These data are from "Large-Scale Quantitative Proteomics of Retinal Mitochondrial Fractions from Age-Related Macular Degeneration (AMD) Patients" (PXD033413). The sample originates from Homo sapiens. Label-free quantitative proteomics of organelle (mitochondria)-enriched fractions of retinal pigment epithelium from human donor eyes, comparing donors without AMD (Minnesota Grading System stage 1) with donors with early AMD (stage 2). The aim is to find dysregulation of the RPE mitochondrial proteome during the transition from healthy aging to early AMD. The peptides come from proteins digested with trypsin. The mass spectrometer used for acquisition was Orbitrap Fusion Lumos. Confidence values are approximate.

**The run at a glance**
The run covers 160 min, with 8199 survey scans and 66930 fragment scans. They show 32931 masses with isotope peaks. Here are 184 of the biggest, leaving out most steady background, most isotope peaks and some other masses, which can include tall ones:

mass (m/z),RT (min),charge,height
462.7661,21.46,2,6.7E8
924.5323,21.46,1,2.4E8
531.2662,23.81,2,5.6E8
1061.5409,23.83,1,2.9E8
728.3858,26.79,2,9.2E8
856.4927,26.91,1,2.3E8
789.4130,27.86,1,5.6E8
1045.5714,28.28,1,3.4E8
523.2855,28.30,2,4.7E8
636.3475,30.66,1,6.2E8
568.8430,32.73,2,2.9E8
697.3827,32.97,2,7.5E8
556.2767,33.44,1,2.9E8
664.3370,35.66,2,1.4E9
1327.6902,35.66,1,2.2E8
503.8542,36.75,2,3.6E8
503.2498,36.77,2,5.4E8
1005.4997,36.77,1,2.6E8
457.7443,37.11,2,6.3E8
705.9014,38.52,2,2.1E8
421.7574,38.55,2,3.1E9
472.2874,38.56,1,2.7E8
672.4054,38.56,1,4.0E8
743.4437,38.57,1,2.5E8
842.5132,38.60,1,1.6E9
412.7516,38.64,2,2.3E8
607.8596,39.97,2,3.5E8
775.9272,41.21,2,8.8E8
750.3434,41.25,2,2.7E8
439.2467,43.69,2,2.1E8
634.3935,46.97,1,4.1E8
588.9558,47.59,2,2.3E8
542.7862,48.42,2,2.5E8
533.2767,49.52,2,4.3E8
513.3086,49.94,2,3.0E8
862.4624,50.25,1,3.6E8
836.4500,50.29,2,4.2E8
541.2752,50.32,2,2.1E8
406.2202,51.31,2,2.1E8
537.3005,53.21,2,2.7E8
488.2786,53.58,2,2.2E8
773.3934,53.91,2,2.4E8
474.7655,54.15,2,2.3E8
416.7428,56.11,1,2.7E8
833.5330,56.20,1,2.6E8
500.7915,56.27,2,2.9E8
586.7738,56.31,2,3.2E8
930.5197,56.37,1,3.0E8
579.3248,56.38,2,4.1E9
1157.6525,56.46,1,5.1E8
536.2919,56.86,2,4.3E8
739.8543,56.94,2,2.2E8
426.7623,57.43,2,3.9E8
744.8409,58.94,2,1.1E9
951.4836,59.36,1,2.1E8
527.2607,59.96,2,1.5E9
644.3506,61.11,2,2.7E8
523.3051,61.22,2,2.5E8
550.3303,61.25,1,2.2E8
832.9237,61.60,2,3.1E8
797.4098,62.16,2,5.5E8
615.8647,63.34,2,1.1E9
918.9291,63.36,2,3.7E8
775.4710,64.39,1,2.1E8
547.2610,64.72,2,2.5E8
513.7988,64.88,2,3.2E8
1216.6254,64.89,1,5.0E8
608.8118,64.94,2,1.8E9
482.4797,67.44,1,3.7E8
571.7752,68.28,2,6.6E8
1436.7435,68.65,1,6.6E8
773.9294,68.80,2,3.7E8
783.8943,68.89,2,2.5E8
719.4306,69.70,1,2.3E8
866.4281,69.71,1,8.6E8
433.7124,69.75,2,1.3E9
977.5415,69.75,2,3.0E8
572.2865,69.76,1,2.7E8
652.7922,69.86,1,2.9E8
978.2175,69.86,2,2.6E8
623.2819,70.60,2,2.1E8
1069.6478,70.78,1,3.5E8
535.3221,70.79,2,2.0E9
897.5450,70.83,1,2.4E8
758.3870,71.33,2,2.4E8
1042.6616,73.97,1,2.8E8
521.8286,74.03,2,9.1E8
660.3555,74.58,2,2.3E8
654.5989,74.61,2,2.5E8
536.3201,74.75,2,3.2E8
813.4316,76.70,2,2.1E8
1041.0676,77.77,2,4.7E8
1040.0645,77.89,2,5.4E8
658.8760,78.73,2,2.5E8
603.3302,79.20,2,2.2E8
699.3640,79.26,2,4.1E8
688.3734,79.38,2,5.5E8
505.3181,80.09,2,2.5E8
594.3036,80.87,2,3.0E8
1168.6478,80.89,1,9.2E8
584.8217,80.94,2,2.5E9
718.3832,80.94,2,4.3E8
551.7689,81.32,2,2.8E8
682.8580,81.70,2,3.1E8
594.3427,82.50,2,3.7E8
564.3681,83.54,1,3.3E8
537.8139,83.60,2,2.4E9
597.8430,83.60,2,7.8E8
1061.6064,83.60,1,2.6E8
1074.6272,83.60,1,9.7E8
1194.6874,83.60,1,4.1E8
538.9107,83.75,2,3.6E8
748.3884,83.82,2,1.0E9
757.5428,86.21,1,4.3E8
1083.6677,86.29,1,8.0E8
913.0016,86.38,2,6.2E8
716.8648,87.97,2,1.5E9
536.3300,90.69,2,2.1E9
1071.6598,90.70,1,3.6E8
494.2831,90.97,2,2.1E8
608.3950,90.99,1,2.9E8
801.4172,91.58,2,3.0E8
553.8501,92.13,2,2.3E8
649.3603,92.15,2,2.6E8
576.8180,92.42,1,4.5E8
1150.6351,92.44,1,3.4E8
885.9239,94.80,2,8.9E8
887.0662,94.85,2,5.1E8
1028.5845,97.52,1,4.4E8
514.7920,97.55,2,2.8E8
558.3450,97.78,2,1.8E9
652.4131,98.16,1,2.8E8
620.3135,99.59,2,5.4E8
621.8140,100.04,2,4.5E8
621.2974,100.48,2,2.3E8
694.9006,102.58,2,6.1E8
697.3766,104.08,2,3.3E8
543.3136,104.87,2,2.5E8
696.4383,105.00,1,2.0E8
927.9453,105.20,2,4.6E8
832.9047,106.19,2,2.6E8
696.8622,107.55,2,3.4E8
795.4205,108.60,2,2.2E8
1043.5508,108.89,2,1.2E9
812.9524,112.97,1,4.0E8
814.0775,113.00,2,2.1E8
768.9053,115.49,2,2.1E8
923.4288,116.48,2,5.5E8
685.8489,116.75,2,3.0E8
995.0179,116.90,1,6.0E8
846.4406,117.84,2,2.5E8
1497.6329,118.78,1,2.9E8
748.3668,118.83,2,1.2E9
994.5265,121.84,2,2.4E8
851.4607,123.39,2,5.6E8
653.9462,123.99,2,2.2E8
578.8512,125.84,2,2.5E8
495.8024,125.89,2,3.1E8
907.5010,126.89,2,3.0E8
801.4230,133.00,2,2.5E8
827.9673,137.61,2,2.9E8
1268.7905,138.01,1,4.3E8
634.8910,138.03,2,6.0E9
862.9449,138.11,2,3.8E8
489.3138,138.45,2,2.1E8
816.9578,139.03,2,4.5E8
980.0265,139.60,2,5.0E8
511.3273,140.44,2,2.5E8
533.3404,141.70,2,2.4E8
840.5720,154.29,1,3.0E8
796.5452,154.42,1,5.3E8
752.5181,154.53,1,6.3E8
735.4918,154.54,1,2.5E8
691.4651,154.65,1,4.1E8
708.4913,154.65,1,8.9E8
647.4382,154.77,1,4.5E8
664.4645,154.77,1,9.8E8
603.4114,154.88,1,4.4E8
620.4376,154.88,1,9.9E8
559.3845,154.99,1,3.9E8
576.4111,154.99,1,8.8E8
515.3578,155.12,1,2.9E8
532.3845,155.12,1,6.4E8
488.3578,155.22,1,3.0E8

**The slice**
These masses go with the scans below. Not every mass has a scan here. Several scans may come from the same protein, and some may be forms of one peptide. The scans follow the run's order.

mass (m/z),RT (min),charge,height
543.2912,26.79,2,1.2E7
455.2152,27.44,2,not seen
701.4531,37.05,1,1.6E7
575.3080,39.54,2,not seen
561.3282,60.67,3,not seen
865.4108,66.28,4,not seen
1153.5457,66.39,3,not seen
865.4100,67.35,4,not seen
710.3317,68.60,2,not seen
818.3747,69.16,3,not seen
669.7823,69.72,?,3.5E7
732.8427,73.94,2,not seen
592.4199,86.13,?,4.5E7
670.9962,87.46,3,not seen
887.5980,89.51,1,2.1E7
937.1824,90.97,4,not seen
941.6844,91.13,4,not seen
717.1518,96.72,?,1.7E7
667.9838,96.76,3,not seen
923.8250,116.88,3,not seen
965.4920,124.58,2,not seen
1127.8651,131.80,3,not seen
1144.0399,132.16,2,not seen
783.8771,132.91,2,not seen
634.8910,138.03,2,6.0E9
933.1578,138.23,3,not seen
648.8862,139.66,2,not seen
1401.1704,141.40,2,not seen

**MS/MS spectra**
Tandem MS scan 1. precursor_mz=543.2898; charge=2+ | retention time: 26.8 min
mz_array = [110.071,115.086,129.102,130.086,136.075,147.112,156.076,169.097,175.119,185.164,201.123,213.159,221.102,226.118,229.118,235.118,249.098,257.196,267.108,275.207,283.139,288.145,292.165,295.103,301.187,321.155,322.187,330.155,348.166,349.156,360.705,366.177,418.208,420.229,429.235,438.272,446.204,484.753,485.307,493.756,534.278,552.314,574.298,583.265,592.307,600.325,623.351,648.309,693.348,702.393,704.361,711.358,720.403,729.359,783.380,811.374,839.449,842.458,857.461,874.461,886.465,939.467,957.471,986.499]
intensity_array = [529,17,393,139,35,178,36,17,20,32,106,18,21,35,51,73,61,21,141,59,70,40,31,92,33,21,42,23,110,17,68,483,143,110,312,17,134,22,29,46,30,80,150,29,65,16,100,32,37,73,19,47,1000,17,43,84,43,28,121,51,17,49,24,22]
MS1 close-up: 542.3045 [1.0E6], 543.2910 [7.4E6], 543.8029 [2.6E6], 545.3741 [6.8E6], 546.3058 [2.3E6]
Candidate peptides:
#1 VEHPAGGYKK - confident, 99%
From: Retinoid isomerohydrolase (RPE65, Q16518)
Marked peaks: 147.11 = y1 | 275.21 = y2 | 438.27 = y3 | 552.31 = y5 | 623.35 = y6 | 720.40 = y7 | 360.71 = y7++ | 857.46 = y8 | 429.24 = y8++ | 986.50 = y9 | 493.76 = y9++ | 229.12 = b2 | 366.18 = b3 | 648.31 = b7 | 811.37 = b8 | 939.47 = b9 | 129.10 = y1-H2O | 130.09 = y1-NH3 | 257.20 = y2-H2O | 484.75 = y9-H2O++ | 348.17 = b3-H2O | 201.12 = a2 | 783.38 = a8 | 169.10 = int(PA) | 226.12 = int(PAG) | 235.12 = int(HP) | 249.10 = int(EH-H2O) | 267.11 = int(EH) | 283.14 = int(PAGG) | 292.17 = int(YK) | 446.20 = int(PAGGY) | 574.30 = int(PAGGYK) | 110.07 = imm H | 136.08 = imm Y

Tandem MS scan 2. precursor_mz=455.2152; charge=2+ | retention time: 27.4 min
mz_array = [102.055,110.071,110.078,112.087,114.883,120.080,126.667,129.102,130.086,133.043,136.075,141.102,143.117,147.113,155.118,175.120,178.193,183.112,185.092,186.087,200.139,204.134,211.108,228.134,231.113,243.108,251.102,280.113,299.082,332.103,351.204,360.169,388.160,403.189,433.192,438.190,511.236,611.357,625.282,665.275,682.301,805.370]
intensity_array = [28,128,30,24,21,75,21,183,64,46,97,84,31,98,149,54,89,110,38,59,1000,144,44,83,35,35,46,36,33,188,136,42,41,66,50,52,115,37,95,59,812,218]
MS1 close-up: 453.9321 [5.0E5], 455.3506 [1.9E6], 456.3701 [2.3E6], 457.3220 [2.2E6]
Candidate peptides:
#1 NIGNC[+57.0215]FGK - confident, 99%
From: Retinoid isomerohydrolase (RPE65, Q16518)
Marked peaks: 147.11 = y1 | 204.13 = y2 | 351.20 = y3 | 511.24 = y4 | 625.28 = y5 | 682.30 = y6 | 228.13 = b2 | 129.10 = y1-H2O | 130.09 = y1-NH3 | 665.28 = y6-NH3 | 211.11 = b2-NH3 | 200.14 = a2 | 332.10 = int(GNC[+57.0215]) | 120.08 = imm F | 133.04 = imm C(cam)

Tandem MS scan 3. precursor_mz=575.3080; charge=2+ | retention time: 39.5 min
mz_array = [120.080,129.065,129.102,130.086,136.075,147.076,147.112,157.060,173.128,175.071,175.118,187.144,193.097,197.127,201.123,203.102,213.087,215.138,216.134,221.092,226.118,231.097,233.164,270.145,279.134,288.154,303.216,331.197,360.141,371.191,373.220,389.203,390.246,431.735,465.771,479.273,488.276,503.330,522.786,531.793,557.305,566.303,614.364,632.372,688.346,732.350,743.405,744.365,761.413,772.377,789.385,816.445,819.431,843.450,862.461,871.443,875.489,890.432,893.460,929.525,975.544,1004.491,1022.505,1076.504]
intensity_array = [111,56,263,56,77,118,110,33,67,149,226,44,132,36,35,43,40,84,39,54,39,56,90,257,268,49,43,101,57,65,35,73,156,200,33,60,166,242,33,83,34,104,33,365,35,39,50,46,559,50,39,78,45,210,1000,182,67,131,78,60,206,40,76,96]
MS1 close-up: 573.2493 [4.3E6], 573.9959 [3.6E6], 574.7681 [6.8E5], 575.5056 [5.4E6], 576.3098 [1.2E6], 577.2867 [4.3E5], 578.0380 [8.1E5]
Candidate peptides:
#1 SSLTEEISKR - confident, 99%
From: Protein ERGIC-53 (LMAN1, P49257)
Marked peaks: 175.12 = y1 | 303.22 = y2 | 390.25 = y3 | 503.33 = y4 | 632.37 = y5 | 761.41 = y6 | 862.46 = y7 | 431.74 = y7++ | 975.54 = y8 | 488.28 = y8++ | 531.79 = y9++ | 175.07 = b2 | 288.15 = b3 | 389.20 = b4 | 373.22 = y3-NH3 | 614.36 = y5-H2O | 743.41 = y6-H2O | 479.27 = y8-H2O++ | 522.79 = y9-H2O++ | 157.06 = b2-H2O | 270.15 = b3-H2O | 371.19 = b4-H2O | 147.08 = a2 | 566.30 = prec-H2O++ | 173.13 = int(SL-CO) | 187.14 = int(LT-CO) | 197.13 = int(LT-H2O) | 201.12 = int(SL) | 203.10 = int(TE-CO) | 213.09 = int(TE-H2O) | 215.14 = int(LT) | 216.13 = int(SK) | 231.10 = int(TE) | 360.14 = int(TEE)

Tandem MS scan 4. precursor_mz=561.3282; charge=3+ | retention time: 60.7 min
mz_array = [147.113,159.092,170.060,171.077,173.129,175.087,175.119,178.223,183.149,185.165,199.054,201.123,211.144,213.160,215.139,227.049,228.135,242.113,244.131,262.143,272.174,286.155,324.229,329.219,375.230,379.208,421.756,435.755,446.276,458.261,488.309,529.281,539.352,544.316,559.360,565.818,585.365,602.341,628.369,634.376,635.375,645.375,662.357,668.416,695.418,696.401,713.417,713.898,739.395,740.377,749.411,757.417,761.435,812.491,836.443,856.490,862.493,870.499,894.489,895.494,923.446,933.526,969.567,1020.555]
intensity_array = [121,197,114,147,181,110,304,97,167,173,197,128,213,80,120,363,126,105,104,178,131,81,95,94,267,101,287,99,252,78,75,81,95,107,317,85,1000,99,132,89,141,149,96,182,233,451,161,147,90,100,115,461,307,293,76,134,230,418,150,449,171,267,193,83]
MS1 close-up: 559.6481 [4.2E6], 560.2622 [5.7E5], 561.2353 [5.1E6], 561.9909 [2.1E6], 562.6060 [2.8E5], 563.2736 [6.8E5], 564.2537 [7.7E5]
Candidate peptides:
#1 KKELEEIVQPIIS[+27.9949]K - fairly confident, 90%
From: Endoplasmic reticulum chaperone BiP (HSPA5, P11021)
Marked peaks: 147.11 = y1 | 262.14 = y2 | 375.23 = y3 | 488.31 = y4 | 585.37 = y5 | 713.42 = y6 | 812.49 = y7 | 628.37 = b5 | 757.42 = b6 | 379.21 = b6++ | 870.50 = b7 | 435.76 = b7++ | 969.57 = b8 | 244.13 = y2-H2O | 695.42 = y6-H2O | 696.40 = y6-NH3 | 739.40 = b6-H2O | 740.38 = b6-NH3 | 645.38 = b11-H2O++ | 324.23 = int(PII)

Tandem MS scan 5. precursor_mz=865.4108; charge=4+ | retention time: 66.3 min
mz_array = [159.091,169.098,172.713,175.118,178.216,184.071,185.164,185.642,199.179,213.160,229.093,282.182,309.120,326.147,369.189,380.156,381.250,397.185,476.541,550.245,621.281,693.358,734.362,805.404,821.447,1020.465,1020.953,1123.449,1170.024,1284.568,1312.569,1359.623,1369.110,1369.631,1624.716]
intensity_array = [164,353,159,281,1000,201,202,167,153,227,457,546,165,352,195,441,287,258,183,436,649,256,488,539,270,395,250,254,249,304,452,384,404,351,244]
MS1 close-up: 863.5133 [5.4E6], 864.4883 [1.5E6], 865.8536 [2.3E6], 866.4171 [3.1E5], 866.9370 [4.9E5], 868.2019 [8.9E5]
Candidate peptides:
#1 NNPAIVIIGNNGQIHYDHQN[-17.0265]DGASQALASC[+57.0215]QR - doubtful, 15%
#2 NNPAIVIIGNNGQIHYDHQ[-17.0265]NDGASQALASC[+57.0215]QR - doubtful, 10%
#3 NNPAIVIIGNNGQIHYDHQNDGASQ[-17.0265]ALASC[+57.0215]QR - doubtful, 10%
#4 other - leaning, 65%
Too few site-determining ions to place the modification firmly.
From: Protein ERGIC-53 (LMAN1, P49257), if the peptide is right
Marked peaks (first sequence): 175.12 = y1 | 550.25 = y4 | 621.28 = y5 | 734.36 = y6 | 805.40 = y7 | 1170.02 = y21++ | 1312.57 = y24++ | 1369.11 = y25++ | 229.09 = b2 | 326.15 = b3 | 397.19 = b4 | 309.12 = b3-NH3 | 380.16 = b4-NH3 | 369.19 = a4 | 169.10 = int(PA) | 185.16 = int(IV-CO) | 213.16 = int(IV) | 282.18 = int(PAI) | 381.25 = int(PAIV)

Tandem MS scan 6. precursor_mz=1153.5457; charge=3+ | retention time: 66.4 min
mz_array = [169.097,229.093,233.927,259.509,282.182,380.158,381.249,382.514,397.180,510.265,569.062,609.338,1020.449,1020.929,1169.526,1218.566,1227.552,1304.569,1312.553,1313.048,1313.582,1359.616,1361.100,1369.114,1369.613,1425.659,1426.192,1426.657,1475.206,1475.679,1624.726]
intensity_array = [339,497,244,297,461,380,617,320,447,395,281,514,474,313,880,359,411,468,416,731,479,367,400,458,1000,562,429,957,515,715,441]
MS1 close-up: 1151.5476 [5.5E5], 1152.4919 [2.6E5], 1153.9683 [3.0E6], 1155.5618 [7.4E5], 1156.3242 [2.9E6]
Candidate peptides:
#1 NNPAIVIIGNNGQIHYDHQN[-17.0265]DGASQALASC[+57.0215]QR - doubtful, 10%
#2 NNPAIVIIGNNGQIHYDHQNDGASQALASC[+57.0215]Q[-17.0265]R - doubtful, 10%
#3 NNPAIVIIGNNGQIHYDHQ[-17.0265]NDGASQALASC[+57.0215]QR - doubtful, 10%
#4 NNPAIVIIGNNGQIHYDHQNDGASQ[-17.0265]ALASC[+57.0215]QR - doubtful, 5%
#5 other - leaning, 65%
Too few site-determining ions to place the modification firmly.
From: Protein ERGIC-53 (LMAN1, P49257), if the peptide is right
Marked peaks (first sequence): 1020.93 = y18++ | 1312.55 = y24++ | 1369.11 = y25++ | 1425.66 = y26++ | 1475.21 = y27++ | 229.09 = b2 | 397.18 = b4 | 510.27 = b5 | 609.34 = b6 | 380.16 = b4-NH3 | 282.18 = int(PAI) | 381.25 = int(PAIV) | 1313.05 = y24++ isotope | 1369.61 = y25++ isotope

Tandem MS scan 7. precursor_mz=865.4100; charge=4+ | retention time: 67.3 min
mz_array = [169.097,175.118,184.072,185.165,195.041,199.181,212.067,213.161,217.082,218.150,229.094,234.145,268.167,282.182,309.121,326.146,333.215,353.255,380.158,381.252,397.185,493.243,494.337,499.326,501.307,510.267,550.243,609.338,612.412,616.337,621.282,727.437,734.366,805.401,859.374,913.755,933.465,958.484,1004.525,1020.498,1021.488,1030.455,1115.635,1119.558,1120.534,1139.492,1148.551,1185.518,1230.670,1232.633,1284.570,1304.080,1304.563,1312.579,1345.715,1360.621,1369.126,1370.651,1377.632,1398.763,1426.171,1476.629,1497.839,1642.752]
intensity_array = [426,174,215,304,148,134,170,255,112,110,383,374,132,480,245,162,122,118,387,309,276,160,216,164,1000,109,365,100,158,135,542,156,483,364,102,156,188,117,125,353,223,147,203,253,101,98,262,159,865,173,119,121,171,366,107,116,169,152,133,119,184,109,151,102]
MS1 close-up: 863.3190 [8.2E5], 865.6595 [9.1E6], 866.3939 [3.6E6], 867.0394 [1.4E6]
Candidate peptides:
#1 NNPAIVIIGN[-17.0265]NGQIHYDHQNDGASQALASC[+57.0215]QR - doubtful, 25%
#2 NNPAIVIIGNN[-17.0265]GQIHYDHQNDGASQALASC[+57.0215]QR - doubtful, 25%
#3 NNPAIVIIGNNGQ[-17.0265]IHYDHQNDGASQALASC[+57.0215]QR - doubtful, 15%
#4 NNPAIVIIGNNGQIHYDHQ[-17.0265]NDGASQALASC[+57.0215]QR - doubtful, 10%
#5 other - doubtful, 25%
Too few site-determining ions to place the modification firmly.
From: Protein ERGIC-53 (LMAN1, P49257), if the peptide is right
Marked peaks (first sequence): 175.12 = y1 | 550.24 = y4 | 621.28 = y5 | 734.37 = y6 | 805.40 = y7 | 933.47 = y8 | 1020.50 = y9 | 1148.55 = y11 | 1377.63 = y13 | 1642.75 = y15 | 1312.58 = y24++ | 1369.13 = y25++ | 1021.49 = y28+++ | 229.09 = b2 | 326.15 = b3 | 397.19 = b4 | 510.27 = b5 | 609.34 = b6 | 1304.08 = y24-NH3++ | 1360.62 = y25-NH3++ | 212.07 = b2-NH3 | 309.12 = b3-NH3 | 380.16 = b4-NH3 | 493.24 = b5-NH3 | 169.10 = int(PA) | 185.17 = int(IV-CO) | 213.16 = int(IV) | 282.18 = int(PAI) | 381.25 = int(PAIV) | 494.34 = int(PAIVI)

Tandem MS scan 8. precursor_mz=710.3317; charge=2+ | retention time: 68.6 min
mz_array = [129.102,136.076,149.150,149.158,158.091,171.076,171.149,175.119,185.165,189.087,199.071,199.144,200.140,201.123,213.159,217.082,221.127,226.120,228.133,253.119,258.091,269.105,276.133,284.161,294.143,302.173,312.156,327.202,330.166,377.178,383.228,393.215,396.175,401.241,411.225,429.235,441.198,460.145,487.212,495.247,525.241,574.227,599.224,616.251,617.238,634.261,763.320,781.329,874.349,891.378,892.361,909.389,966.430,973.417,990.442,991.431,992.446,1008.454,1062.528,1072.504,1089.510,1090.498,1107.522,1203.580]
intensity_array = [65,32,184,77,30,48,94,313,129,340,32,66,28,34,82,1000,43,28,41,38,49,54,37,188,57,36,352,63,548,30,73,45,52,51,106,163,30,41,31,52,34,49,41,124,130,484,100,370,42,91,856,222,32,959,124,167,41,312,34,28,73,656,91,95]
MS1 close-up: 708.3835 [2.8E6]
Candidate peptides:
#1 SEIVVQ[-17.0265]FPC[+57.0215]SDR - leaning, 65%
#2 other - doubtful, 35%
From: Retinoid isomerohydrolase (RPE65, Q16518), if the peptide is right
Marked peaks: 175.12 = y1 | 377.18 = y3 | 634.26 = y5 | 781.33 = y6 | 892.36 = y7 | 991.43 = y8 | 1090.50 = y9 | 1203.58 = y10 | 217.08 = b2 | 330.17 = b3 | 429.24 = b4 | 158.09 = y1-NH3 | 616.25 = y5-H2O | 617.24 = y5-NH3 | 763.32 = y6-H2O | 874.35 = y7-H2O | 973.42 = y8-H2O | 487.21 = y8-H2O++ | 199.07 = b2-H2O | 312.16 = b3-H2O | 411.23 = b4-H2O | 189.09 = a2 | 302.17 = a3 | 401.24 = a4 | 171.15 = int(VV-CO) | 185.17 = int(IV-CO) | 199.14 = int(VV) | 213.16 = int(IV) | 258.09 = int(PC[+57.0215])

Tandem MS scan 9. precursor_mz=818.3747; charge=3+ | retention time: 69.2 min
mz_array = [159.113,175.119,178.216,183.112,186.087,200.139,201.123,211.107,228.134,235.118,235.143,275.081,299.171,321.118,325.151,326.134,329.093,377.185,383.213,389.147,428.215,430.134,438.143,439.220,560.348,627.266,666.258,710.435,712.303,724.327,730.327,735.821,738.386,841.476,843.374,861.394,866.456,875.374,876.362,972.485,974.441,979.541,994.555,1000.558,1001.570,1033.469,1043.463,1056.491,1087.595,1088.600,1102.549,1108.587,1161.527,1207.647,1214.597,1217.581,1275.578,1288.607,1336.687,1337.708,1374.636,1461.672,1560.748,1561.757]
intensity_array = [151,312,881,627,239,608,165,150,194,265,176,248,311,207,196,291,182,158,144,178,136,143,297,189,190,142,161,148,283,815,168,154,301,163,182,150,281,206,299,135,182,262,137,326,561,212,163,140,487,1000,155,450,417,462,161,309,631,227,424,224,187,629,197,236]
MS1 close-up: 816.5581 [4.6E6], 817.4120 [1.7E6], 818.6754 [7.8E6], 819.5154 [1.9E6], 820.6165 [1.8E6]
Candidate peptides:
#1 QVDLC[+57.0215]NYVSVNGATAHPHIEND - confident, 99%
From: Retinoid isomerohydrolase (RPE65, Q16518)
Marked peaks: 627.27 = y5 | 724.33 = y6 | 861.39 = y7 | 1033.47 = y9 | 1161.53 = y11 | 1275.58 = y12 | 1374.64 = y13 | 1461.67 = y14 | 1560.75 = y15 | 228.13 = b2 | 730.33 = b6 | 843.37 = y7-H2O | 211.11 = b2-NH3 | 325.15 = b3-H2O | 326.13 = b3-NH3 | 439.22 = b4-NH3 | 712.30 = b6-H2O | 875.37 = b7-H2O | 876.36 = b7-NH3 | 974.44 = b8-H2O | 200.14 = a2 | 389.15 = int(DLC[+57.0215]) | 438.14 = int(C[+57.0215]NY) | 1561.76 = y15 isotope

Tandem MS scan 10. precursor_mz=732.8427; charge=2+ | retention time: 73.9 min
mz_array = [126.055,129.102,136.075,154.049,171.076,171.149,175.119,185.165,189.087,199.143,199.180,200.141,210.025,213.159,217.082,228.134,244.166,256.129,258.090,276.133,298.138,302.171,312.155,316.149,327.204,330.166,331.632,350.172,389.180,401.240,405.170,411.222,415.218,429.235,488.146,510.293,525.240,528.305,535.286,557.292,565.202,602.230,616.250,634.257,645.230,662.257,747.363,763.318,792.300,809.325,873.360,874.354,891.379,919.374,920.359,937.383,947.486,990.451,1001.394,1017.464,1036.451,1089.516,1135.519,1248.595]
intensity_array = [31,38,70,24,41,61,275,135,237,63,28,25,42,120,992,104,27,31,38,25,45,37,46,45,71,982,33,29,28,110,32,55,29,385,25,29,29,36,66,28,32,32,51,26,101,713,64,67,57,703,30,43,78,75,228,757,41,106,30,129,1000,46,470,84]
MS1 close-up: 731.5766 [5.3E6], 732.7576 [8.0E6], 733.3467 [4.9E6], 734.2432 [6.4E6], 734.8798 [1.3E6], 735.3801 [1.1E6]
Candidate peptides:
#1 SEIVVQFPC[+57.0215]S[+27.9949]DR - fairly confident, 90%
From: Retinoid isomerohydrolase (RPE65, Q16518)
Marked peaks: 175.12 = y1 | 405.17 = y3 | 565.20 = y4 | 662.26 = y5 | 809.33 = y6 | 937.38 = y7 | 1036.45 = y8 | 1135.52 = y9 | 1248.60 = y10 | 217.08 = b2 | 330.17 = b3 | 429.24 = b4 | 528.31 = b5 | 645.23 = y5-NH3 | 792.30 = y6-NH3 | 919.37 = y7-H2O | 920.36 = y7-NH3 | 312.16 = b3-H2O | 411.22 = b4-H2O | 510.29 = b5-H2O | 189.09 = a2 | 302.17 = a3 | 401.24 = a4 | 171.15 = int(VV-CO) | 185.17 = int(IV-CO) | 199.14 = int(VV) | 200.14 = int(VQ-CO) | 213.16 = int(IV) | 228.13 = int(VQ) | 258.09 = int(PC[+57.0215]) | 276.13 = int(QF) | 327.20 = int(VVQ) | 488.15 = int(PC[+57.0215]S[+27.9949]D)

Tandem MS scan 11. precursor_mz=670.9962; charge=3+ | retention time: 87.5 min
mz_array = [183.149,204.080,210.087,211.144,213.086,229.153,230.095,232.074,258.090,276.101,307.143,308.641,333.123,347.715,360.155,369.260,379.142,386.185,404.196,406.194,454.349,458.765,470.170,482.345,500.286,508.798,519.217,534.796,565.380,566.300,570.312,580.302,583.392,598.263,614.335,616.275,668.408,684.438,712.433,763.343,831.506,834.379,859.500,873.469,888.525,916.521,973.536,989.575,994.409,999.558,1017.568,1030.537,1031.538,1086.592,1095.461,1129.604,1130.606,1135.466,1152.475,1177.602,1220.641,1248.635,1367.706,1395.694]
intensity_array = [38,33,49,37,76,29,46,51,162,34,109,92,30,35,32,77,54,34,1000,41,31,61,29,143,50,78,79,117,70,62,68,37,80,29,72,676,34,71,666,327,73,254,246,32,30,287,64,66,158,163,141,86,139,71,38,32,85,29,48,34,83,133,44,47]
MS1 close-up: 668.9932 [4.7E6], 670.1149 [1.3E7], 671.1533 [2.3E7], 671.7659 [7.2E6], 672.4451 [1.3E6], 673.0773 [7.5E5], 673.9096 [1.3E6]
Candidate peptides:
#1 RIVITEFGTC[+57.0215]AFPDPC[+57.0215]K - confident, 99%
From: Retinoid isomerohydrolase (RPE65, Q16518)
Marked peaks: 307.14 = y2 | 404.20 = y3 | 519.22 = y4 | 616.28 = y5 | 308.64 = y5++ | 763.34 = y6 | 834.38 = y7 | 994.41 = y8 | 1095.46 = y9 | 1152.48 = y10 | 369.26 = b3 | 482.35 = b4 | 583.39 = b5 | 712.43 = b6 | 859.50 = b7 | 916.52 = b8 | 458.77 = b8++ | 1017.57 = b9 | 1177.60 = b10 | 1248.64 = b11 | 1395.69 = b12 | 386.19 = y3-H2O | 598.26 = y5-H2O | 565.38 = b5-H2O | 347.72 = b6-H2O++ | 999.56 = b9-H2O | 500.29 = b9-H2O++ | 580.30 = b10-H2O++ | 454.35 = a4 | 684.44 = a6 | 831.51 = a7 | 888.53 = a8 | 989.58 = a9 | 1220.64 = a11 | 1367.71 = a12 | 204.08 = int(C[+57.0215]A-CO) | 213.09 = int(PD) | 230.10 = int(PC[+57.0215]-CO) | 232.07 = int(C[+57.0215]A) | 258.09 = int(PC[+57.0215]) | 333.12 = int(TC[+57.0215]A) | 360.16 = int(FPD) | 379.14 = int(C[+57.0215]AF) | 470.17 = int(PDPC[+57.0215])

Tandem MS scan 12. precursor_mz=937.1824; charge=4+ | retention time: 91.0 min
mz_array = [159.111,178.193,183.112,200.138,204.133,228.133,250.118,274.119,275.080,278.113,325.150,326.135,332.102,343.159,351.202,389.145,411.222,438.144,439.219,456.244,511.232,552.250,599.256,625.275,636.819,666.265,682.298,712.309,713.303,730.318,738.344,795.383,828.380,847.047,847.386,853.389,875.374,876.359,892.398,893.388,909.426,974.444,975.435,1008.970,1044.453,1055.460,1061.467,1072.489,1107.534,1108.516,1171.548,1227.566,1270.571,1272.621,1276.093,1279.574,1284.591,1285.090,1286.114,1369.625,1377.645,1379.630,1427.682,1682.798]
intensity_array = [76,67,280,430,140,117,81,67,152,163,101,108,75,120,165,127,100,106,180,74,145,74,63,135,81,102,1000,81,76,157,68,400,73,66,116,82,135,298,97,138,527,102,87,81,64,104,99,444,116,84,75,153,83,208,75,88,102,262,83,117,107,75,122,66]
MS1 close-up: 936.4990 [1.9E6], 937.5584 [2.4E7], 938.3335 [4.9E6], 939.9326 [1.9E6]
Candidate peptides:
#1 QVDLC[+57.0215]NYVSVNGATAHPHIEND[-18.0106]GTVYNIGNC[+57.0215]FGK - tentative, 45%
#2 QVDLC[+57.0215]NYVSVNGATAHPHIENDGT[-18.0106]VYNIGNC[+57.0215]FGK - doubtful, 20%
#3 QVDLC[+57.0215]NYVSVNGATAHPHIE[-18.0106]NDGTVYNIGNC[+57.0215]FGK - doubtful, 10%
#4 other - doubtful, 25%
Too few site-determining ions to place the modification firmly.
From: Retinoid isomerohydrolase (RPE65, Q16518), if the peptide is right
Marked peaks (first sequence): 204.13 = y2 | 351.20 = y3 | 511.23 = y4 | 625.28 = y5 | 682.30 = y6 | 795.38 = y7 | 909.43 = y8 | 1072.49 = y9 | 1171.55 = y10 | 1272.62 = y11 | 1008.97 = y18++ | 1227.57 = y23++ | 1284.59 = y24++ | 1377.65 = y26++ | 228.13 = b2 | 343.16 = b3 | 456.24 = b4 | 730.32 = b6 | 893.39 = b7 | 892.40 = y8-NH3 | 1055.46 = y9-NH3 | 1276.09 = y24-NH3++ | 325.15 = b3-H2O | 326.14 = b3-NH3 | 439.22 = b4-NH3 | 599.26 = b5-NH3 | 712.31 = b6-H2O | 713.30 = b6-NH3 | 875.37 = b7-H2O | 876.36 = b7-NH3 | 974.44 = b8-H2O | 975.44 = b8-NH3 | 1061.47 = b9-H2O | 1279.57 = b24-NH3++ | 200.14 = a2 | 250.12 = int(NY-CO) | 275.08 = int(C[+57.0215]N) | 278.11 = int(NY) | 332.10 = int(GNC[+57.0215]) | 389.15 = int(DLC[+57.0215]) | 438.14 = int(C[+57.0215]NY) | 1285.09 = y24++ isotope

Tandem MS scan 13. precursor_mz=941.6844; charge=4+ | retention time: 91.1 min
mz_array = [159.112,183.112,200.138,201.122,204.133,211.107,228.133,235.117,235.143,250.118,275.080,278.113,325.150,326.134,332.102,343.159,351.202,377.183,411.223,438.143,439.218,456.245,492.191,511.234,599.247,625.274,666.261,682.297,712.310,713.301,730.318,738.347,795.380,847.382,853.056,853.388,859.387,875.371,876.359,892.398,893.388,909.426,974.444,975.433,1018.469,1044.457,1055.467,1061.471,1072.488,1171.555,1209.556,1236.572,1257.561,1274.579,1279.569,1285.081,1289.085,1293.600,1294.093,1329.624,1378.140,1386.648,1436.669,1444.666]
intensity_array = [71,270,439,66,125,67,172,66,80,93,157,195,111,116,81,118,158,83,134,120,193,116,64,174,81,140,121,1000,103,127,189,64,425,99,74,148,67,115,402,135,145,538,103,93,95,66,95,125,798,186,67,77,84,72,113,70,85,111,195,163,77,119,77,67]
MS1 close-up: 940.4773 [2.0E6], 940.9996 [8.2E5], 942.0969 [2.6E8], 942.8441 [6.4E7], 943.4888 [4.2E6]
Compared with scan 2, this peptide measures about 2854.29 Da heavier. Recurring here: that scan's y2, y3, y4, y5 and y6.
Candidate peptides:
#1 QVDLC[+57.0215]NYVSVNGATAHPHIENDGTVYNIGNC[+57.0215]FGK - confident, 99%
From: Retinoid isomerohydrolase (RPE65, Q16518)
Marked peaks: 204.13 = y2 | 351.20 = y3 | 511.23 = y4 | 625.27 = y5 | 682.30 = y6 | 795.38 = y7 | 909.43 = y8 | 1072.49 = y9 | 1171.56 = y10 | 1329.62 = y12 | 1444.67 = y13 | 1236.57 = y23++ | 1293.60 = y24++ | 1386.65 = y26++ | 228.13 = b2 | 343.16 = b3 | 456.25 = b4 | 730.32 = b6 | 893.39 = b7 | 892.40 = y8-NH3 | 1055.47 = y9-NH3 | 1285.08 = y24-NH3++ | 1378.14 = y26-NH3++ | 211.11 = b2-NH3 | 325.15 = b3-H2O | 326.13 = b3-NH3 | 439.22 = b4-NH3 | 599.25 = b5-NH3 | 712.31 = b6-H2O | 713.30 = b6-NH3 | 875.37 = b7-H2O | 876.36 = b7-NH3 | 974.44 = b8-H2O | 975.43 = b8-NH3 | 1061.47 = b9-H2O | 1274.58 = b11-H2O | 1209.56 = b22-NH3++ | 200.14 = a2 | 183.11 = int(TV-H2O) | 201.12 = int(TV) | 235.12 = int(HP) | 250.12 = int(NY-CO) | 275.08 = int(C[+57.0215]N) | 278.11 = int(NY) | 332.10 = int(GNC[+57.0215]) | 377.18 = int(NYV) | 438.14 = int(C[+57.0215]NY) | 1294.09 = y24++ isotope

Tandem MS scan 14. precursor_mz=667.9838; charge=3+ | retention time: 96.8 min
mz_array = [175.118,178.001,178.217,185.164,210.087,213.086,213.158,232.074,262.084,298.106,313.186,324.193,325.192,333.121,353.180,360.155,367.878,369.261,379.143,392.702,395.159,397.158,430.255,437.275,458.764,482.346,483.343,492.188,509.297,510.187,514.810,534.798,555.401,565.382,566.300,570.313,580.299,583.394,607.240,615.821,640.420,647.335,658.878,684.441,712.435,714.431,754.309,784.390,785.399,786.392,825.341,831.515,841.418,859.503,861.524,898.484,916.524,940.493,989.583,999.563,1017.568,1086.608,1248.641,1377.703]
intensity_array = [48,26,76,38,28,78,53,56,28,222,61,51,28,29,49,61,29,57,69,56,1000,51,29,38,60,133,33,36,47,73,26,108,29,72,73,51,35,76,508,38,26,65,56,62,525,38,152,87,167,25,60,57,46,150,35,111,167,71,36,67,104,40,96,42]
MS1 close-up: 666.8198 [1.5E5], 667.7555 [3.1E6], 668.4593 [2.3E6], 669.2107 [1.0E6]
Relative to scan 11, this peptide measures about 9.04 Da lighter. The peaks in common include that scan's b4, b5, b6, b7, b8, b8++, b9 and b11. Moved by the same mass: that scan's y2 to 298.11, y3 to 395.16, y4 to 510.19, y5 to 607.24, y6 to 754.31.
Candidate peptides:
#1 RIVITEFGTC[+57.0215]AFPDPC[+47.9847]K - fairly confident, 90%
From: Retinoid isomerohydrolase (RPE65, Q16518)
Marked peaks: 298.11 = y2 | 395.16 = y3 | 510.19 = y4 | 607.24 = y5 | 754.31 = y6 | 825.34 = y7 | 369.26 = b3 | 482.35 = b4 | 583.39 = b5 | 712.44 = b6 | 859.50 = b7 | 430.26 = b7++ | 916.52 = b8 | 458.76 = b8++ | 1017.57 = b9 | 1248.64 = b11 | 565.38 = b5-H2O | 999.56 = b9-H2O | 580.30 = b10-H2O++ | 615.82 = b11-H2O++ | 1377.70 = b12-H2O | 555.40 = a5 | 684.44 = a6 | 989.58 = a9 | 185.16 = int(IV-CO) | 213.09 = int(PD) | 213.16 = int(IV) | 232.07 = int(C[+57.0215]A) | 262.08 = int(TC[+57.0215]) | 333.12 = int(TC[+57.0215]A) | 360.16 = int(FPD) | 379.14 = int(C[+57.0215]AF)

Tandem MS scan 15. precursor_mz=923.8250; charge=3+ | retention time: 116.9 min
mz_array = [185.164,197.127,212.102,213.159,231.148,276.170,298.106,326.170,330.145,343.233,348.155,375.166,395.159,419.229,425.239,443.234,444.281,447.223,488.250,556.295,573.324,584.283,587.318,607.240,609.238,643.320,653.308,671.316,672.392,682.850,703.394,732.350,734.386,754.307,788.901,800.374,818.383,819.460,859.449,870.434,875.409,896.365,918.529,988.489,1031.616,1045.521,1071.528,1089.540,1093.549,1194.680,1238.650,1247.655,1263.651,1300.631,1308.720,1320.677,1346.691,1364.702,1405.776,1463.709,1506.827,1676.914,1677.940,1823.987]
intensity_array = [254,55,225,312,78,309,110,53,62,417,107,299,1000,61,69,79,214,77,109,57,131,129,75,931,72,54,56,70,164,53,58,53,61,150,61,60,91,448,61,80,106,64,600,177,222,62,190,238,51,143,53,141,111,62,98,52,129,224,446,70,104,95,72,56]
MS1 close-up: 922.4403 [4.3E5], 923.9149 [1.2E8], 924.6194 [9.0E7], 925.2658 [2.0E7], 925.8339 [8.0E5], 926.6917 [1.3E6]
Candidate peptides:
#1 FKPSYVHSFGLTPNYIVFVETPVK - confident, 99%
From: Retinoid isomerohydrolase (RPE65, Q16518)
Marked peaks: 343.23 = y3 | 444.28 = y4 | 573.32 = y5 | 672.39 = y6 | 819.46 = y7 | 918.53 = y8 | 1031.62 = y9 | 1194.68 = y10 | 1308.72 = y11 | 1405.78 = y12 | 703.39 = y12++ | 1506.83 = y13 | 1676.91 = y15 | 1823.99 = y16 | 1247.66 = y22++ | 276.17 = b2 | 859.45 = b7 | 1093.55 = b9 | 1263.65 = b11 | 1364.70 = b12 | 682.85 = b12++ | 556.30 = y5-NH3 | 1238.65 = y22-H2O++ | 443.23 = b4-NH3 | 1346.69 = b12-H2O | 185.16 = int(IV-CO) | 197.13 = int(PV) | 212.10 = int(PN) | 213.16 = int(IV) | 330.15 = int(PSY-H2O) | 348.16 = int(PSY) | 375.17 = int(PNY) | 419.23 = int(FGLT) | 447.22 = int(PSYV) | 488.25 = int(PNYI) | 584.28 = int(PSYVH) | 587.32 = int(PNYIV) | 671.32 = int(PSYVHS) | 734.39 = int(PNYIVF)

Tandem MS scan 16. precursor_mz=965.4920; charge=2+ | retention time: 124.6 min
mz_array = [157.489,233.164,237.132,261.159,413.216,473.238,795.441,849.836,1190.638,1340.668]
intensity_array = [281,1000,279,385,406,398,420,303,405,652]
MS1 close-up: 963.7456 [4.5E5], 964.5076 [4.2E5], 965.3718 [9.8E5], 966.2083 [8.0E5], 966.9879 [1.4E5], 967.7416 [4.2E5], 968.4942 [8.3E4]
Candidate peptides:
#1 LFETVEELSSPLTAHVTG - tentative, 60%
#2 other - tentative, 40%
From: Retinoid isomerohydrolase (RPE65, Q16518), if the peptide is right
Marked peaks: 413.22 = y4 | 795.44 = y8 | 1340.67 = y13 | 261.16 = b2 | 473.24 = b4-H2O | 233.16 = a2

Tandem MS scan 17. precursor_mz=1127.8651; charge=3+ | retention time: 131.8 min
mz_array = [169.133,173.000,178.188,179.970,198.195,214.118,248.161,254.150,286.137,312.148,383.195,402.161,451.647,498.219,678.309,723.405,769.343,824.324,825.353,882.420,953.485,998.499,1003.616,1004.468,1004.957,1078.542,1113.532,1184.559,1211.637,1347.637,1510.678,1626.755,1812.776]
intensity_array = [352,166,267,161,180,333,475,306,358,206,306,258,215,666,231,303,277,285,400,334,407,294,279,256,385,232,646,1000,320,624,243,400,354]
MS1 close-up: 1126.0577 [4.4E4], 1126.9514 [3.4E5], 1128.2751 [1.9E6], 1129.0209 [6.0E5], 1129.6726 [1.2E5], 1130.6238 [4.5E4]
Candidate peptides:
#1 GVEVTDNALVNVYPVGEDYYAC[+57.0215]TETNFITK - fairly confident, 90%
From: Retinoid isomerohydrolase (RPE65, Q16518)
Marked peaks: 248.16 = y2 | 723.41 = y6 | 953.49 = y8 | 1113.53 = y9 | 1184.56 = y10 | 1347.64 = y11 | 1510.68 = y12 | 1004.47 = y17++ | 286.14 = b3 | 998.50 = b10 | 1211.64 = b12 | 769.34 = b8-NH3 | 882.42 = b9-NH3 | 214.12 = int(VN) | 254.15 = int(PVG) | 383.20 = int(PVGE) | 402.16 = int(TDNA) | 498.22 = int(PVGED)

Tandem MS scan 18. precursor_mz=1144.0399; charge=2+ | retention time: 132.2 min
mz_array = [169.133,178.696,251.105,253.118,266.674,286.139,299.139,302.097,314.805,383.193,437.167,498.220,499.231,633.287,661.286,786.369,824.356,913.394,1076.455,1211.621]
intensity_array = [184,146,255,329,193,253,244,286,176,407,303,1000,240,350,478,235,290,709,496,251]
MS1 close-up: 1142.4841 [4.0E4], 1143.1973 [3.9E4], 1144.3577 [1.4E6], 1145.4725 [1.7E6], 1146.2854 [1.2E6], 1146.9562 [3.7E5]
Candidate peptides:
#1 GVEVTDNALVNVYPVGEDYYA - fairly confident, 90%
From: Retinoid isomerohydrolase (RPE65, Q16518)
Marked peaks: 253.12 = y2 | 913.39 = y8 | 1076.46 = y9 | 286.14 = b3 | 786.37 = b8 | 1211.62 = b12 | 302.10 = int(GED) | 383.19 = int(PVGE) | 498.22 = int(PVGED) | 661.29 = int(PVGEDY)

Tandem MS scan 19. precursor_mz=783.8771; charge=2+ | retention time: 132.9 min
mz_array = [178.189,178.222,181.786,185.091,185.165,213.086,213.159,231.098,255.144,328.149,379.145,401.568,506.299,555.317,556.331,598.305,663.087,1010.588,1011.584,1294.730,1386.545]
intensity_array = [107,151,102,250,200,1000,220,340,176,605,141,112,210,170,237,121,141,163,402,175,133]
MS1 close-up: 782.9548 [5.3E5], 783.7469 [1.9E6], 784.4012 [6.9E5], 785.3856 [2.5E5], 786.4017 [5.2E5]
Candidate peptides:
#1 IVITEFGTC[+57.0215]AFPDP - fairly confident, 90%
From: Retinoid isomerohydrolase (RPE65, Q16518)
Marked peaks: 231.10 = y2 | 328.15 = y3 | 213.16 = b2 | 556.33 = b5 | 213.09 = y2-H2O | 185.17 = a2 | 379.15 = int(C[+57.0215]AF)

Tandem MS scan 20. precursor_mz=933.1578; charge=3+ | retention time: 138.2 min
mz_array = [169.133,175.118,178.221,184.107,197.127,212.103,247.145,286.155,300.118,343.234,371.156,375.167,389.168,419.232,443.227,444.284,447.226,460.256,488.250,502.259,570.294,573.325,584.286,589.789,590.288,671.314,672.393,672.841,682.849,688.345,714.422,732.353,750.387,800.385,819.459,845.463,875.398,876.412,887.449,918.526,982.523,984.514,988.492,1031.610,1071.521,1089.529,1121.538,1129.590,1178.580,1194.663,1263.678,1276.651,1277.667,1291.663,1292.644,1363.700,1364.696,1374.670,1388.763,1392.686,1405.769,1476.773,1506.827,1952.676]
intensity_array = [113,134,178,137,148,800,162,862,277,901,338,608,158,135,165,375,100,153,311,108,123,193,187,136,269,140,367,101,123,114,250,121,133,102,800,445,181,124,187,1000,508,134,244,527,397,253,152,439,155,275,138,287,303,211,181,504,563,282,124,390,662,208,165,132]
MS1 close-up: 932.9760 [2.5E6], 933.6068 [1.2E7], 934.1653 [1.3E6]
Candidate peptides:
#1 FKPS[+27.9949]YVHSFGLTPNYIVFVETPVK - tentative, 45%
#2 [+27.9949]-FKPSYVHSFGLTPNYIVFVETPVK - doubtful, 25%
#3 FK[+27.9949]PSYVHSFGLTPNYIVFVETPVK - doubtful, 10%
#4 other - doubtful, 20%
Too few site-determining ions to place the modification firmly.
From: Retinoid isomerohydrolase (RPE65, Q16518)
Marked peaks (first sequence): 343.23 = y3 | 444.28 = y4 | 573.33 = y5 | 672.39 = y6 | 819.46 = y7 | 918.53 = y8 | 1031.61 = y9 | 1194.66 = y10 | 1405.77 = y12 | 1506.83 = y13 | 488.25 = b4 | 750.39 = b6 | 887.45 = b7 | 1121.54 = b9 | 1178.58 = b10 | 589.79 = b10++ | 1291.66 = b11 | 1392.69 = b12 | 1276.65 = b22++ | 1388.76 = y12-NH3 | 1374.67 = b12-H2O | 688.35 = b12-NH3++ | 460.26 = a4 | 1364.70 = a12 | 169.13 = int(PV-CO) | 184.11 = int(PN-CO) | 197.13 = int(PV) | 212.10 = int(PN) | 247.15 = int(VF) | 375.17 = int(PNY) | 419.23 = int(FGLT)

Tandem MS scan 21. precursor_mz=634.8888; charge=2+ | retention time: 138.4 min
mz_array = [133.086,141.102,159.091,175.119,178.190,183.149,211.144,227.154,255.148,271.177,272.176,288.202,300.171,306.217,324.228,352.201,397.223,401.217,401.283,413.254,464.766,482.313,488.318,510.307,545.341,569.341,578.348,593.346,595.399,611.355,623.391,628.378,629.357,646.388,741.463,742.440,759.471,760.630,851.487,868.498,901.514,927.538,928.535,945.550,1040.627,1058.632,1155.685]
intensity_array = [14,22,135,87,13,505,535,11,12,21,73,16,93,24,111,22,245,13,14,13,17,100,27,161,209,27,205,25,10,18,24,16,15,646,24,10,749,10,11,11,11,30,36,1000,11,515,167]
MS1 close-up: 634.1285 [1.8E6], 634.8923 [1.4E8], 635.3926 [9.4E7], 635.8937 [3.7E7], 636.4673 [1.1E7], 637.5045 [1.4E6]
Candidate peptides:
#1 IPLWLTGSLLR - confident, 99%
From: Retinoid isomerohydrolase (RPE65, Q16518)
Marked peaks: 175.12 = y1 | 288.20 = y2 | 401.28 = y3 | 488.32 = y4 | 545.34 = y5 | 646.39 = y6 | 759.47 = y7 | 945.55 = y8 | 1058.63 = y9 | 1155.69 = y10 | 578.35 = y10++ | 211.14 = b2 | 324.23 = b3 | 510.31 = b4 | 623.39 = b5 | 868.50 = b8 | 271.18 = y2-NH3 | 628.38 = y6-H2O | 629.36 = y6-NH3 | 741.46 = y7-H2O | 742.44 = y7-NH3 | 927.54 = y8-H2O | 464.77 = y8-NH3++ | 1040.63 = y9-H2O | 569.34 = y10-H2O++ | 306.22 = b3-H2O | 183.15 = a2 | 482.31 = a4 | 595.40 = a5 | 272.18 = int(LW-CO) | 300.17 = int(LW) | 397.22 = int(PLW) | 401.22 = int(WLT) | 413.25 = int(LWL) | 611.36 = int(PLWLT) | 159.09 = imm W

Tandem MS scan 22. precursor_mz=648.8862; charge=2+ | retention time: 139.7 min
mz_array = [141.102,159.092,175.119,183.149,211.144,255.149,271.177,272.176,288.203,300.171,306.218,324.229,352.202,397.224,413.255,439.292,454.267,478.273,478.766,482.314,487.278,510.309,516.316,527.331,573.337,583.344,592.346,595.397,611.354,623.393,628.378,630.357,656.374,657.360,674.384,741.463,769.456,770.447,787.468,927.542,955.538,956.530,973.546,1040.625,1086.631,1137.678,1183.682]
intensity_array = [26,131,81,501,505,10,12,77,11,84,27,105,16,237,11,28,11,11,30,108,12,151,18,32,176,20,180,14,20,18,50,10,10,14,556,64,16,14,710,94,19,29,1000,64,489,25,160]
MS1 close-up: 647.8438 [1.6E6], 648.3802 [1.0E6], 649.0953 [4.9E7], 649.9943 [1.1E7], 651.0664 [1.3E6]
Against scan 21, this peptide measures about 27.99 Da heavier. The peaks in common include scan 21's b2, b3, b4, b5, y1 and y2. Moved by the same mass: scan 21's y4 to 516.32, y5 to 573.34, y6 to 674.38, y7 to 787.47, y8 to 973.55.
Candidate peptides:
#1 IPLWLTGS[+27.9949]LLR - fairly confident, 90%
From: Retinoid isomerohydrolase (RPE65, Q16518)
Marked peaks: 175.12 = y1 | 288.20 = y2 | 516.32 = y4 | 573.34 = y5 | 674.38 = y6 | 787.47 = y7 | 973.55 = y8 | 487.28 = y8++ | 1086.63 = y9 | 1183.68 = y10 | 592.35 = y10++ | 211.14 = b2 | 324.23 = b3 | 510.31 = b4 | 623.39 = b5 | 271.18 = y2-NH3 | 656.37 = y6-H2O | 657.36 = y6-NH3 | 769.46 = y7-H2O | 770.45 = y7-NH3 | 955.54 = y8-H2O | 956.53 = y8-NH3 | 478.27 = y8-H2O++ | 478.77 = y8-NH3++ | 583.34 = y10-H2O++ | 306.22 = b3-H2O | 183.15 = a2 | 482.31 = a4 | 595.40 = a5 | 272.18 = int(LW-CO) | 300.17 = int(LW) | 397.22 = int(PLW) | 413.26 = int(LWL) | 611.35 = int(PLWLT) | 159.09 = imm W

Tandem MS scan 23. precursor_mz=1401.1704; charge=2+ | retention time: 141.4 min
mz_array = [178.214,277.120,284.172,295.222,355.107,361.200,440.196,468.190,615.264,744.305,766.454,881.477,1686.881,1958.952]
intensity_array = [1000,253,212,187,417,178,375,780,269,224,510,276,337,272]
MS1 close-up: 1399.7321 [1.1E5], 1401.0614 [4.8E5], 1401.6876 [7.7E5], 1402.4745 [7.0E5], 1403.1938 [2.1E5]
Candidate peptides:
#1 C[+39.9949]GPGLFEVGSEPFYHLFDGQALLHK - doubtful, 35%
#2 other - leaning, 65%
From: Retinoid isomerohydrolase (RPE65, Q16518), if the peptide is right
Marked peaks: 284.17 = y2 | 766.45 = y7 | 881.48 = y8 | 1958.95 = y17 | 355.11 = b4 | 468.19 = b5 | 615.26 = b6 | 744.31 = b7 | 440.20 = a5

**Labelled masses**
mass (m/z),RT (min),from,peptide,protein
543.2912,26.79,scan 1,VEHPAGGYKK,RPE65
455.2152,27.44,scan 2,NIGNC[+57.0215]FGK,RPE65
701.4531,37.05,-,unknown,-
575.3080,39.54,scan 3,SSLTEEISKR,LMAN1
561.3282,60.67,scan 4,KKELEEIVQPIIS[+27.9949]K,HSPA5
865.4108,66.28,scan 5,NNPAIVIIGNNGQIHYDHQN[-17.0265]DGASQALASC[+57.0215]QR (only a guess),"LMAN1, if the peptide is right"
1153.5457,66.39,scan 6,NNPAIVIIGNNGQIHYDHQN[-17.0265]DGASQALASC[+57.0215]QR (only a guess),"LMAN1, if the peptide is right"
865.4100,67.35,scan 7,NNPAIVIIGN[-17.0265]NGQIHYDHQNDGASQALASC[+57.0215]QR (only a guess),"LMAN1, if the peptide is right"
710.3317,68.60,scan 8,SEIVVQ[-17.0265]FPC[+57.0215]SDR (uncertain),"RPE65, if the peptide is right"
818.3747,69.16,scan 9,QVDLC[+57.0215]NYVSVNGATAHPHIEND,RPE65
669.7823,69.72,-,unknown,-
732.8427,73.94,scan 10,SEIVVQFPC[+57.0215]S[+27.9949]DR,RPE65
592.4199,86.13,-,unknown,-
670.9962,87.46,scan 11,RIVITEFGTC[+57.0215]AFPDPC[+57.0215]K,RPE65
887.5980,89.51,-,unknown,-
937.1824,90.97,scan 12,QVDLC[+57.0215]NYVSVNGATAHPHIEND[-18.0106]GTVYNIGNC[+57.0215]FGK (only a guess),"RPE65, if the peptide is right"
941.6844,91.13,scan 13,QVDLC[+57.0215]NYVSVNGATAHPHIENDGTVYNIGNC[+57.0215]FGK,RPE65
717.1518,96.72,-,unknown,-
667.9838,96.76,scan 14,RIVITEFGTC[+57.0215]AFPDPC[+47.9847]K,RPE65
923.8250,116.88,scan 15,FKPSYVHSFGLTPNYIVFVETPVK,RPE65
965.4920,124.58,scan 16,LFETVEELSSPLTAHVTG (uncertain),"RPE65, if the peptide is right"
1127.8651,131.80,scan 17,GVEVTDNALVNVYPVGEDYYAC[+57.0215]TETNFITK,RPE65
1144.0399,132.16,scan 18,GVEVTDNALVNVYPVGEDYYA,RPE65
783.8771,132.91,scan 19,IVITEFGTC[+57.0215]AFPDP,RPE65
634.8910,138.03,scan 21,IPLWLTGSLLR,RPE65
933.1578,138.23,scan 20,FKPS[+27.9949]YVHSFGLTPNYIVFVETPVK (site uncertain),RPE65
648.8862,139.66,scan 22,IPLWLTGS[+27.9949]LLR,RPE65
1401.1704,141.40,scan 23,C[+39.9949]GPGLFEVGSEPFYHLFDGQALLHK (only a guess),"RPE65, if the peptide is right"

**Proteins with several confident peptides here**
- Scans 1, 2, 9, 10, 11, 13, 14, 15, 17, 18, 19, 20, 21 and 22: 11 peptides of Retinoid isomerohydrolase (RPE65, Q16518). These scans cover residues 5-14, 34-44, 97-113, 125-154, 165-198 and 223-258 of its 533 residues. Scans 8, 12, 16 and 23 may belong here too.